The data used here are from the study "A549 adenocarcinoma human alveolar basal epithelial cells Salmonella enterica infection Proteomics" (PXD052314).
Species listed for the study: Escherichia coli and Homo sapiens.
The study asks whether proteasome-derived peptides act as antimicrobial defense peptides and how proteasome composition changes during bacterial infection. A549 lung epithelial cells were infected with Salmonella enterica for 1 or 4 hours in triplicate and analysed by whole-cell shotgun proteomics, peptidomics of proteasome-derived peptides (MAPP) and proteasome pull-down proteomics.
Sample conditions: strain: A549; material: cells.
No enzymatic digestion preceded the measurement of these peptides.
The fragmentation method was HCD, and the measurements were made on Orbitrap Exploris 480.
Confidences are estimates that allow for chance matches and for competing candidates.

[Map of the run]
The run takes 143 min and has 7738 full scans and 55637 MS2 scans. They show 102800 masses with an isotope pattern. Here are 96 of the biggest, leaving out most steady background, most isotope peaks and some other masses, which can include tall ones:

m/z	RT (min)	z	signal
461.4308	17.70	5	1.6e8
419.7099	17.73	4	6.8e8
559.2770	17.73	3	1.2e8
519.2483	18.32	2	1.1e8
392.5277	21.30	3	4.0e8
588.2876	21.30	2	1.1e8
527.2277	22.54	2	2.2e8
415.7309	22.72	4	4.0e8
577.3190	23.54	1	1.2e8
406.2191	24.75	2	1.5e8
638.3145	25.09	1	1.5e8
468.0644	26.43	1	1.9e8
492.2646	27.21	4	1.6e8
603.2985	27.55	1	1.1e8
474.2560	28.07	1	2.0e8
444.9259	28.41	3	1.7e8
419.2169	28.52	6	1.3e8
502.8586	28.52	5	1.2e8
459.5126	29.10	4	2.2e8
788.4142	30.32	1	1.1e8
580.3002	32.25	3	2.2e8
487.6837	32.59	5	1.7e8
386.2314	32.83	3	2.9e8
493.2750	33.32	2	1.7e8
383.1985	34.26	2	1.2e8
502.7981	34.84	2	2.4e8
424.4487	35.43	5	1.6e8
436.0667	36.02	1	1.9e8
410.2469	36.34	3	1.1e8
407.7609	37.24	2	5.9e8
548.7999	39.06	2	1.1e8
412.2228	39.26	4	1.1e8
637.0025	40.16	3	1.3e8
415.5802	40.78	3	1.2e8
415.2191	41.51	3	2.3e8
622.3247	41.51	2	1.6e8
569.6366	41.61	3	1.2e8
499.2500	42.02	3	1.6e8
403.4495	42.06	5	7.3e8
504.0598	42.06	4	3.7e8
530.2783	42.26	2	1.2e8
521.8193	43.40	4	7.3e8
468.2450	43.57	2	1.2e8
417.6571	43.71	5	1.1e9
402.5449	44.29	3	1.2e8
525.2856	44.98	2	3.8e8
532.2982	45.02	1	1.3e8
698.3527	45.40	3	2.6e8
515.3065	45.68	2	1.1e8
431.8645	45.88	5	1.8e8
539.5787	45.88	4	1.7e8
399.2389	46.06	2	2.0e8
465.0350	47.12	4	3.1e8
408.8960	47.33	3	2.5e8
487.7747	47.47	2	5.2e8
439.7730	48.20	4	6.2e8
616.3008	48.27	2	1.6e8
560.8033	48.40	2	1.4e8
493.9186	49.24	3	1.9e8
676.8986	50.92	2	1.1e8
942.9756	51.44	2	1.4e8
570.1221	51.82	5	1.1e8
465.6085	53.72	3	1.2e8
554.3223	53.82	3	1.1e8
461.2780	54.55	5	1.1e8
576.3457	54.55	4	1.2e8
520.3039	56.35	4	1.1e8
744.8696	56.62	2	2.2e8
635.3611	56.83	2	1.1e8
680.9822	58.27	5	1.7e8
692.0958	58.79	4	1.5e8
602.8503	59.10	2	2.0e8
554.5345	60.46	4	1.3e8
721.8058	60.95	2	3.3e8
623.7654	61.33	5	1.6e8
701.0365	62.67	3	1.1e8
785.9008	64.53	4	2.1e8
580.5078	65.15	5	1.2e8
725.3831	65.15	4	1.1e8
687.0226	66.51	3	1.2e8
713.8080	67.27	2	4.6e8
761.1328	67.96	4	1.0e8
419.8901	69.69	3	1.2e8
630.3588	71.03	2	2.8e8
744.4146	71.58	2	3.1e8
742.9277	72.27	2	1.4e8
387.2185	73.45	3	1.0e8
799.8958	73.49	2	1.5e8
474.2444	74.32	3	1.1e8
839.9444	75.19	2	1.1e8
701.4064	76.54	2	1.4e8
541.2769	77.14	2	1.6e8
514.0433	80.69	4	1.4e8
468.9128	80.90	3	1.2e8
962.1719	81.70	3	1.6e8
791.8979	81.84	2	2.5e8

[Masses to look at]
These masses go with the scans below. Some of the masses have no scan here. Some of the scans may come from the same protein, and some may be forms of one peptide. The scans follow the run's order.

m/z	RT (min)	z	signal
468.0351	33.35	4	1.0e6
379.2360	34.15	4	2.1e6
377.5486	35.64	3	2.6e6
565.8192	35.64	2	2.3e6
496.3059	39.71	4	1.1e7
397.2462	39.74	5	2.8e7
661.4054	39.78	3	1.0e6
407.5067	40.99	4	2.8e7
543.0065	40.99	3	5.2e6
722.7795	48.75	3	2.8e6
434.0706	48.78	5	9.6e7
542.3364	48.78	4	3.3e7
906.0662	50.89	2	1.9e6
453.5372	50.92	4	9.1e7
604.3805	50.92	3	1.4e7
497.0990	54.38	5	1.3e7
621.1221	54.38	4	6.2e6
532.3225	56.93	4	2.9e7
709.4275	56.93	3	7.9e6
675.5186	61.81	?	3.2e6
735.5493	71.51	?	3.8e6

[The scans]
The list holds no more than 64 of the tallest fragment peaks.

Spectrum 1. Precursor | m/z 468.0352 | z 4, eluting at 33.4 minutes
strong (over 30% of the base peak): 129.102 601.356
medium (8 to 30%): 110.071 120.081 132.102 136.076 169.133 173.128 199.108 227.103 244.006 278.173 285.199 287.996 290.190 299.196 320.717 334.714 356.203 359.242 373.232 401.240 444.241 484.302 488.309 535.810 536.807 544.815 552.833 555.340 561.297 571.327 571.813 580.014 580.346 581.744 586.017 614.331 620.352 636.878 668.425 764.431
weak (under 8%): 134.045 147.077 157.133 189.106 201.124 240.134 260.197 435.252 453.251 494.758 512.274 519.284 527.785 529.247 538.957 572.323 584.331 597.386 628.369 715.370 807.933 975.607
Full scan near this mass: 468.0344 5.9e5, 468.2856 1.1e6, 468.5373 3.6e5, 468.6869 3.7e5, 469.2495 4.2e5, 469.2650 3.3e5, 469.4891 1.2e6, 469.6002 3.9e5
Fragment matches: 132.102 y1 +L, 260.197 y2 +K, 975.607 y8, 488.309 y8²⁺, 552.833 y9²⁺ +E, 601.356 y10²⁺ +P, 401.240 y10³⁺, 636.878 y11²⁺ +A, 356.203 b4, 484.302 b5 +K, 597.386 b6 +L, 299.196 b6²⁺, 668.425 b7 +A, 334.714 b7²⁺, 580.014 b16³⁺, 628.369 y11-NH3²⁺, 290.190 b6-H2O²⁺, 120.081 F immonium, 580.346 b16³⁺ iso1
Candidate: GRAAKLAPEFAKRNVKL
Estimated confidence: firm

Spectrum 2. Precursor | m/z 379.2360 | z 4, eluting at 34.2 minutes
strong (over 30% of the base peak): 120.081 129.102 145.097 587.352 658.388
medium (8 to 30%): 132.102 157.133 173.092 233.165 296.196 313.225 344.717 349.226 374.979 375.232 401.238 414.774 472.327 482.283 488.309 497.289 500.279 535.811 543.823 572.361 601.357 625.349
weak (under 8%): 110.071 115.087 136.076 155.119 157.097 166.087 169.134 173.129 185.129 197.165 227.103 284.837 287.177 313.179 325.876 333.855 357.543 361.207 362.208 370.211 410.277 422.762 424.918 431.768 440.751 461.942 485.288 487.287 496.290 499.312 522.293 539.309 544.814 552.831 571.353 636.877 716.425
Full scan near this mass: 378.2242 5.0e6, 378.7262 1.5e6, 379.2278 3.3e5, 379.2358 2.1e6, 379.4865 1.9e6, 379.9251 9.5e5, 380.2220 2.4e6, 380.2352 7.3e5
Against scan 1, this peptide measures about 355.20 Da lighter. Shared peaks include that scan's y1, y8²⁺, y9²⁺, y10²⁺, y10³⁺ and y11²⁺. Shifted by that mass: that scan's b7 to 313.225 (b3 here).
Fragment matches: 132.102 y1 +L, 414.774 y7²⁺, 488.309 y8²⁺ +F, 325.876 y8³⁺, 552.831 y9²⁺ +E, 601.357 y10²⁺ +P, 401.238 y10³⁺, 636.877 y11²⁺ +A, 424.918 y11³⁺, 313.225 b3 +KLA, 410.277 b4 +P, 543.823 y9-H2O²⁺, 296.196 b3-NH3, 522.293 b5-NH3, 370.211 b7-H2O²⁺, 374.979 parent-NH3⁴⁺, 120.081 F immonium, 375.232 parent-NH3⁴⁺ iso1
Candidate: KLAPEFAKRNVKL
Estimated confidence: good

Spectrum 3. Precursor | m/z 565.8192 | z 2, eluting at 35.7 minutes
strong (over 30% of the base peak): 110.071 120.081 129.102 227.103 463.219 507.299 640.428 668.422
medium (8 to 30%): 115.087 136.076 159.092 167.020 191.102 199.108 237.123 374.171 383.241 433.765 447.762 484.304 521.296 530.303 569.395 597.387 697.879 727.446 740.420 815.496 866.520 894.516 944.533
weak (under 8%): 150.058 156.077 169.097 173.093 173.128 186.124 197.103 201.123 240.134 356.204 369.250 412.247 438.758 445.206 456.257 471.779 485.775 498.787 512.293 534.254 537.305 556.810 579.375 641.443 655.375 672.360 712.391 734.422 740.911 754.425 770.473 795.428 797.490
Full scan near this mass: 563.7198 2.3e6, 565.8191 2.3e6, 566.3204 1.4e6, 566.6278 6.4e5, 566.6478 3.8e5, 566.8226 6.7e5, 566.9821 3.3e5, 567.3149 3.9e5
Relative to scan 1, this peptide measures about 738.49 Da lighter. The peaks in common include that scan's b4, b5, b6 and b7. Shifted by that mass: that scan's y8 to 237.123 (y2 here).
Fragment matches: 237.123 y2 +FA, 463.219 y4 +PE, 534.254 y5 +A, 537.305 y10²⁺, 356.204 b4, 484.304 b5 +K, 597.387 b6 +L, 668.422 b7 +A, 383.241 b8²⁺ +P, 894.516 b9 +E, 447.762 b9²⁺, 521.296 b10²⁺ +F, 445.206 y4-H2O, 197.103 b2-NH3, 579.375 b6-H2O, 438.758 b9-H2O²⁺, 512.293 b10-H2O²⁺, 640.428 a7, 866.520 a9, 556.810 parent-H2O²⁺, 374.171 int PEF, 120.081 F immonium
Candidate: GRAAKLAPEFA
Estimated confidence: firm

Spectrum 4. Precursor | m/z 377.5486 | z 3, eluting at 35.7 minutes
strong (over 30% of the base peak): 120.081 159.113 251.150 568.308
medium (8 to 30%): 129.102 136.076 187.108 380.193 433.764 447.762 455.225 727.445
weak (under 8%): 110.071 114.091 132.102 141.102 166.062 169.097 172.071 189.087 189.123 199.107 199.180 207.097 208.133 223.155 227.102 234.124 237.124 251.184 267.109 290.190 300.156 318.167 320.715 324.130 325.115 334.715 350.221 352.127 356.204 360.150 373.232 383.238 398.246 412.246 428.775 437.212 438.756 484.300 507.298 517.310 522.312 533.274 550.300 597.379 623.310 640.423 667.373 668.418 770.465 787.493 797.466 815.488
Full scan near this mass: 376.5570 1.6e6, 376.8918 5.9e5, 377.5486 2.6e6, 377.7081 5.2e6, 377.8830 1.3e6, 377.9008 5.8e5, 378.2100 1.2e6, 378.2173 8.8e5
Same neutral mass as scan 3, in a different charge state and at about the same time. Shared peaks include that scan's b4, b5, b6, b7, b8²⁺, b9²⁺ and y2.
Fragment matches: 237.124 y2 +FA, 356.204 b4, 484.300 b5 +K, 597.379 b6 +L, 668.418 b7 +A, 334.715 b7²⁺, 383.238 b8²⁺ +P, 447.762 b9²⁺ +E, 290.190 b6-H2O²⁺, 438.756 b9-H2O²⁺, 640.423 a7, 120.081 F immonium
Candidate: GRAAKLAPEFA
Estimated confidence: firm

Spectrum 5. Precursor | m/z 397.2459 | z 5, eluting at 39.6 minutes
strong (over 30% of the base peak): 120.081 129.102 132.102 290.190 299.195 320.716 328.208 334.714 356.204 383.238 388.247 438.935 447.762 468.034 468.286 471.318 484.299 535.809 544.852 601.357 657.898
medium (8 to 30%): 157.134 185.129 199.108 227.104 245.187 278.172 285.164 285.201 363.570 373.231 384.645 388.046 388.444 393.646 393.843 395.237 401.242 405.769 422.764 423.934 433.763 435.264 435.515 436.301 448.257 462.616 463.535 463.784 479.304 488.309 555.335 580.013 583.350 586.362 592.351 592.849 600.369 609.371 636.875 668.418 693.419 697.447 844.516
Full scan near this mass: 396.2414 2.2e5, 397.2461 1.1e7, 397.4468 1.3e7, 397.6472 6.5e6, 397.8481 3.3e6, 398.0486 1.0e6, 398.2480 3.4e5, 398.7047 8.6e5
Relative to scan 1, this peptide measures about 113.08 Da heavier. Recurring here: that scan's b4, b5, b6²⁺, b7, b7²⁺, b16³⁺ and y1. Moved by the same mass, divided by the ion's charge: scan 1's y8²⁺ to 544.852 (y9²⁺ here), y9²⁺ to 609.371 (y10²⁺ here), y10²⁺ to 657.898 (y11²⁺ here), y10³⁺ to 438.935 (y11³⁺ here), y11²⁺ to 693.419 (y12²⁺ here).
Fragment matches: 132.102 y1 +I, 245.187 y2 +L, 471.318 y8²⁺, 544.852 y9²⁺ +F, 363.570 y9³⁺, 609.371 y10²⁺ +E, 657.898 y11²⁺ +P, 438.935 y11³⁺, 693.419 y12²⁺ +A, 462.616 y12³⁺, 285.164 b3 +GRA, 356.204 b4 +A, 484.299 b5 +K, 299.195 b6²⁺ +L, 668.418 b7 +A, 334.714 b7²⁺, 383.238 b8²⁺ +P, 447.762 b9²⁺ +E, 580.013 b16³⁺, 600.369 y10-H2O²⁺, 290.190 b6-H2O²⁺, 328.208 a4, 393.646 parent-H2O⁵⁺, 393.843 parent-NH3⁵⁺, 157.134 int LA-CO, 185.129 int LA, 199.108 int PE-CO, 227.104 int PE, 120.081 F immonium
Candidate: GRAAKLAPEFAKRNVKLI
Estimated confidence: firm

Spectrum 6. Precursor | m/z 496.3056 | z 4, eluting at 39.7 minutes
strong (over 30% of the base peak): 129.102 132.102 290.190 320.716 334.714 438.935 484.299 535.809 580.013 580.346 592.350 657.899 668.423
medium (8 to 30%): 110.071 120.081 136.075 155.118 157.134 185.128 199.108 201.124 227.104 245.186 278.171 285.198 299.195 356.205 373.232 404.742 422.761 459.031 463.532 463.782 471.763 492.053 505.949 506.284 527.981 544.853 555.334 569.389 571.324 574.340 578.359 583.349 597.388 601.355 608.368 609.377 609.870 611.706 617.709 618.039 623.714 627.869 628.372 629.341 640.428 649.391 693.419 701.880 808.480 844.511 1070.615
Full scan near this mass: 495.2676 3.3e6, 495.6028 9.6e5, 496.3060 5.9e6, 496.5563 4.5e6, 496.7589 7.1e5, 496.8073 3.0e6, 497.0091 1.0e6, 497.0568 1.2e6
Same neutral mass as scan 5, in a different charge state and at about the same time. The peaks in common include scan 5's b16³⁺, y1, y2, y9²⁺, y10²⁺, y11²⁺, y11³⁺ and y12²⁺.
Fragment matches: 132.102 y1 +I, 245.186 y2 +L, 544.853 y9²⁺, 609.377 y10²⁺ +E, 657.899 y11²⁺ +P, 438.935 y11³⁺, 693.419 y12²⁺ +A, 356.205 b4, 484.299 b5 +K, 597.388 b6 +L, 299.195 b6²⁺, 668.423 b7 +A, 334.714 b7²⁺, 580.013 b16³⁺, 617.709 b17³⁺ +L, 649.391 y11-NH3²⁺, 290.190 b6-H2O²⁺, 569.389 a6, 640.428 a7, 492.053 parent-NH3⁴⁺, 157.134 int LA-CO, 185.128 int LA, 199.108 int PE-CO, 227.104 int PE, 120.081 F immonium, 580.346 b16³⁺ iso1, 618.039 b17³⁺ iso1
Candidate: GRAAKLAPEFAKRNVKLI
Estimated confidence: good

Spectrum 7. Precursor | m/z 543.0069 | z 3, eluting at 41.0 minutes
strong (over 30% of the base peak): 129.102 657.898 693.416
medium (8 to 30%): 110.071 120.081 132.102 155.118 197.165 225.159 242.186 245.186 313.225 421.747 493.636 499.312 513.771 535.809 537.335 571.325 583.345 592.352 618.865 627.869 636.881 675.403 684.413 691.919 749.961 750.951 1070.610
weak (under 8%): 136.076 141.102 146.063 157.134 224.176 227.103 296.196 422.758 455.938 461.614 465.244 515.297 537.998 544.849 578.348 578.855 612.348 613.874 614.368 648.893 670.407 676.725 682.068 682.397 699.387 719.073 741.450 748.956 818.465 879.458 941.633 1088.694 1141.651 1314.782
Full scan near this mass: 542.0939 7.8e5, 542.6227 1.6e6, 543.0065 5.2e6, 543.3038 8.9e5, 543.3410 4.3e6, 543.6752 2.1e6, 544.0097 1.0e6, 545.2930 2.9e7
Compared with scan 2, the neutral mass is about 113.08 Da heavier. Shared peaks include that scan's b3 and y1. Shifted by that mass, divided by the ion's charge: scan 2's y8²⁺ to 544.849 (y9²⁺ here), y10²⁺ to 657.898 (y11²⁺ here), y11²⁺ to 693.416 (y12²⁺ here).
Fragment matches: 132.102 y1 +I, 245.186 y2 +L, 941.633 y8, 1088.694 y9 +F, 544.849 y9²⁺, 1314.782 y11 +PE, 657.898 y11²⁺, 693.416 y12²⁺ +A, 749.961 y13²⁺ +L, 242.186 b2 +KL, 313.225 b3 +A, 627.869 b11²⁺, 691.919 b12²⁺ +K, 648.893 y11-H2O²⁺, 684.413 y12-H2O²⁺, 741.450 y13-NH3²⁺, 224.176 b2-H2O, 225.159 b2-NH3, 296.196 b3-NH3, 618.865 b11-H2O²⁺, 537.335 parent-NH3³⁺, 227.103 int PE, 120.081 F immonium
Candidate: KLAPEFAKRNVKLI
Estimated confidence: firm

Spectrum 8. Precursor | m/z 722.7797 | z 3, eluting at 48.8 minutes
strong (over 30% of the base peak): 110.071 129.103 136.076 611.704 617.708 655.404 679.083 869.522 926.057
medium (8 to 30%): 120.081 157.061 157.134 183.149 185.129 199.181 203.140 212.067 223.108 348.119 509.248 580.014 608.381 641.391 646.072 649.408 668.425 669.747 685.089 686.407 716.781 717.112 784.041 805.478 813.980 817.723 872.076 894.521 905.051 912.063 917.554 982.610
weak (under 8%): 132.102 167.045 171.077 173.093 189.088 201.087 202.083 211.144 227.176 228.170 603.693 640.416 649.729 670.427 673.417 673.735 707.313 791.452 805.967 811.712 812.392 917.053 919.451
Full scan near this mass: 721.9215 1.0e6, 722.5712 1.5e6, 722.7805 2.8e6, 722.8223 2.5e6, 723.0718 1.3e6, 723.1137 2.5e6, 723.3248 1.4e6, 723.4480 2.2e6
Fragment matches: 132.102 y1 +L, 203.140 y2 +A, 668.425 b7, 894.521 b9 +PE, 805.478 b15²⁺, 869.522 b16²⁺ +K, 926.057 b17²⁺ +L, 982.610 b18²⁺ +I, 185.129 y2-H2O, 917.053 b17-H2O²⁺, 917.554 b17-NH3²⁺, 716.781 parent-H2O³⁺, 717.112 parent-NH3³⁺, 120.081 F immonium
Candidate: GRAAKLAPEFAKRNVKLIAL
Estimated confidence: good

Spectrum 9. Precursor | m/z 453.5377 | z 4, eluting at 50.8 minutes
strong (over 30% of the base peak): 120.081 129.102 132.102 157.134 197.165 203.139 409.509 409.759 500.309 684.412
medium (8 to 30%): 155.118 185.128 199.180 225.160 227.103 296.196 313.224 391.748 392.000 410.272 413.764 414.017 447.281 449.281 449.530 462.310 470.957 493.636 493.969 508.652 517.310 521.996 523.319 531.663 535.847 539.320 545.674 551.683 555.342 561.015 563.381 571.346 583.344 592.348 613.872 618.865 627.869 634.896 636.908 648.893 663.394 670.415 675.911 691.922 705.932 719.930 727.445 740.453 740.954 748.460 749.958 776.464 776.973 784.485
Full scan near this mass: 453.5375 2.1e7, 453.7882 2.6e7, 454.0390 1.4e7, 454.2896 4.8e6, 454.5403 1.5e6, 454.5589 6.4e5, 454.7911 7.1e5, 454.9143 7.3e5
Relative to scan 7, the neutral mass is about 184.12 Da heavier. Recurring here: that scan's b3, b11²⁺, b12²⁺ and y1. Shifted by that mass, divided by the ion's charge: that scan's y9²⁺ to 636.908 (y11²⁺ here), y11²⁺ to 749.958 (y13²⁺ here).
Fragment matches: 132.102 y1 +L, 203.139 y2 +A, 563.381 y10²⁺, 636.908 y11²⁺ +F, 749.958 y13²⁺ +PE, 500.309 y13³⁺, 313.224 b3 +KLA, 410.272 b4 +P, 539.320 b5 +E, 627.869 b11²⁺, 691.922 b12²⁺ +K, 748.460 b13²⁺ +L, 185.128 y2-H2O, 740.954 y13-H2O²⁺, 776.464 y14-H2O²⁺, 776.973 y14-NH3²⁺, 225.160 b2-NH3, 296.196 b3-NH3, 618.865 b11-H2O²⁺, 449.281 parent-NH3⁴⁺, 120.081 F immonium, 449.530 parent-NH3⁴⁺ iso1
Candidate: KLAPEFAKRNVKLIAL
Estimated confidence: firm

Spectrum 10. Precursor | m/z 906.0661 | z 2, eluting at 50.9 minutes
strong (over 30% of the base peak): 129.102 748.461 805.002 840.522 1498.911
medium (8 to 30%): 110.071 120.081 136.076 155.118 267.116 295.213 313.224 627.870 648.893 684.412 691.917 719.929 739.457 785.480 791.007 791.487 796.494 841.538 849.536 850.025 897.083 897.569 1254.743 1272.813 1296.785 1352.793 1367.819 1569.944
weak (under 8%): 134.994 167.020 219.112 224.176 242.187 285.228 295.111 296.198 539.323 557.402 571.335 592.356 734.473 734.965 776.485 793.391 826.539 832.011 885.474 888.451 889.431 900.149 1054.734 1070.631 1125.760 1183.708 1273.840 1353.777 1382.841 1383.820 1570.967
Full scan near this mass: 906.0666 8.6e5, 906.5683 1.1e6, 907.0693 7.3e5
Same neutral mass as scan 9, at another charge and at about the same time. Recurring here: scan 9's b3, b5, b11²⁺, b12²⁺ and b13²⁺.
Fragment matches: 557.402 y5, 1125.760 y10, 1272.813 y11 +F, 1498.911 y13 +PE, 1569.944 y14 +A, 785.480 y14²⁺, 242.187 b2 +KL, 313.224 b3 +A, 539.323 b5 +PE, 1254.743 b11, 627.870 b11²⁺, 1382.841 b12 +K, 691.917 b12²⁺, 748.461 b13²⁺ +L, 805.002 b14²⁺ +I, 840.522 b15²⁺ +A, 224.176 b2-H2O, 295.213 b3-H2O, 296.198 b3-NH3, 739.457 b13-H2O²⁺, 796.494 b14-NH3²⁺, 832.011 b15-NH3²⁺, 285.228 a3, 219.112 int FA, 120.081 F immonium
Candidate: KLAPEFAKRNVKLIAL
Estimated confidence: firm

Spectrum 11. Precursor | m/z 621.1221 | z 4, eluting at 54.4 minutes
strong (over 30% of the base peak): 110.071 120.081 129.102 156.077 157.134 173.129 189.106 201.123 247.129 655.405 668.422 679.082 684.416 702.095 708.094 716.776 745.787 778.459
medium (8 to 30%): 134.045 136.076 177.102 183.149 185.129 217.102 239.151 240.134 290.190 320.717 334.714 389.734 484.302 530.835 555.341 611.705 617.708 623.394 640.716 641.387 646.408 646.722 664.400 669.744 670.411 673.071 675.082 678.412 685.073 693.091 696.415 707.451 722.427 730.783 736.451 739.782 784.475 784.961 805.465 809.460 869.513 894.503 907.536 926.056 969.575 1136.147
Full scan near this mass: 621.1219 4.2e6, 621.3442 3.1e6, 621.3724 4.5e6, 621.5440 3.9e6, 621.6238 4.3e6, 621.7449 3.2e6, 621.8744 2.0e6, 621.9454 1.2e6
Against scan 8, this peptide measures about 315.14 Da heavier. The peaks in common include that scan's b7, b15²⁺, b16²⁺ and b17²⁺.
Fragment matches: 134.045 y1 +D, 247.129 y2 +I, 907.536 y16²⁺, 484.302 b5, 668.422 b7 +LA, 334.714 b7²⁺, 805.465 b15²⁺, 869.513 b16²⁺ +K, 926.056 b17²⁺ +L, 617.708 b17³⁺, 655.405 b18³⁺ +I, 679.082 b19³⁺ +A, 716.776 b20³⁺ +L, 745.787 b21³⁺ +S, 290.190 b6-H2O²⁺, 120.081 F immonium
Candidate: GRAAKLAPEFAKRNVKLIALSID
Estimated confidence: firm

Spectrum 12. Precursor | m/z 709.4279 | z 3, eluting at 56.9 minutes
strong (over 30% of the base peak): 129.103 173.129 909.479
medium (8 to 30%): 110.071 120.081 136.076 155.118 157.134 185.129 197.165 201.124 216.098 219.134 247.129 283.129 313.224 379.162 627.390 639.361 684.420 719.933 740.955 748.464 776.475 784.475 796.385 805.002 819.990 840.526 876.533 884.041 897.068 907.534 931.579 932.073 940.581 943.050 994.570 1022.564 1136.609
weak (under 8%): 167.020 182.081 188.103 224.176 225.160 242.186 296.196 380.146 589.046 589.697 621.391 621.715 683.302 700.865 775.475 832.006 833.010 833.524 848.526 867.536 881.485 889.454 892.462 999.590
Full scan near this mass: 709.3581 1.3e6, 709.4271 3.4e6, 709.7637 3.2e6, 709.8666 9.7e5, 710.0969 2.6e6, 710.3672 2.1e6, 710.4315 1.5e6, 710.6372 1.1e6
Relative to scan 9, this peptide measures about 315.14 Da heavier. Recurring here: that scan's b3 and b13²⁺. Moved by the same mass, divided by the ion's charge: that scan's y13²⁺ to 907.534 (y16²⁺ here).
Fragment matches: 247.129 y2 +ID, 621.391 y11²⁺, 907.534 y16²⁺, 943.050 y17²⁺ +A, 999.590 y18²⁺ +L, 242.186 b2 +KL, 313.224 b3 +A, 748.464 b13²⁺, 805.002 b14²⁺ +I, 840.526 b15²⁺ +A, 897.068 b16²⁺ +L, 940.581 b17²⁺ +S, 224.176 b2-H2O, 225.160 b2-NH3, 296.196 b3-NH3, 832.006 b15-NH3²⁺, 931.579 b17-H2O²⁺, 932.073 b17-NH3²⁺, 120.081 F immonium
Candidate: KLAPEFAKRNVKLIALSID
Estimated confidence: firm

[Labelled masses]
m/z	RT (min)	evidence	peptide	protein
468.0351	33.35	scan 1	GRAAKLAPEFAKRNVKL	PRDX6
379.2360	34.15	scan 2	KLAPEFAKRNVKL	PRDX6
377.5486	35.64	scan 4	GRAAKLAPEFA	PRDX6
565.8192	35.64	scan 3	GRAAKLAPEFA	PRDX6
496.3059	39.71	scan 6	GRAAKLAPEFAKRNVKLI	PRDX6
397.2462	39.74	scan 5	GRAAKLAPEFAKRNVKLI	PRDX6
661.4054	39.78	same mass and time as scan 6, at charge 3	GRAAKLAPEFAKRNVKLI	PRDX6
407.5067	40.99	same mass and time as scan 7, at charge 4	KLAPEFAKRNVKLI	PRDX6
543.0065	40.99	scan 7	KLAPEFAKRNVKLI	PRDX6
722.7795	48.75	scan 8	GRAAKLAPEFAKRNVKLIAL	PRDX6
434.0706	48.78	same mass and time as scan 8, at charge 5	GRAAKLAPEFAKRNVKLIAL	PRDX6
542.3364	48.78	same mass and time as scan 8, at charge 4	GRAAKLAPEFAKRNVKLIAL	PRDX6
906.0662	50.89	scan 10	KLAPEFAKRNVKLIAL	PRDX6
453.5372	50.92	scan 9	KLAPEFAKRNVKLIAL	PRDX6
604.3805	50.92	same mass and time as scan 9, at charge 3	KLAPEFAKRNVKLIAL	PRDX6
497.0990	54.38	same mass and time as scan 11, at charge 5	GRAAKLAPEFAKRNVKLIALSID	PRDX6
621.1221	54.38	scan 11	GRAAKLAPEFAKRNVKLIALSID	PRDX6
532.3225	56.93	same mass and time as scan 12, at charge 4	KLAPEFAKRNVKLIALSID	PRDX6
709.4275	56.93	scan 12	KLAPEFAKRNVKLIALSID	PRDX6
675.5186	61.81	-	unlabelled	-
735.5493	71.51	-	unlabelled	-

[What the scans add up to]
- Scans 1, 2, 3, 4, 5, 6, 7, 8, 9, 10, 11 and 12: 9 peptides of Peroxiredoxin-6 (PRDX6, P30041). These scans cover residues 52-74 of its 224 residues.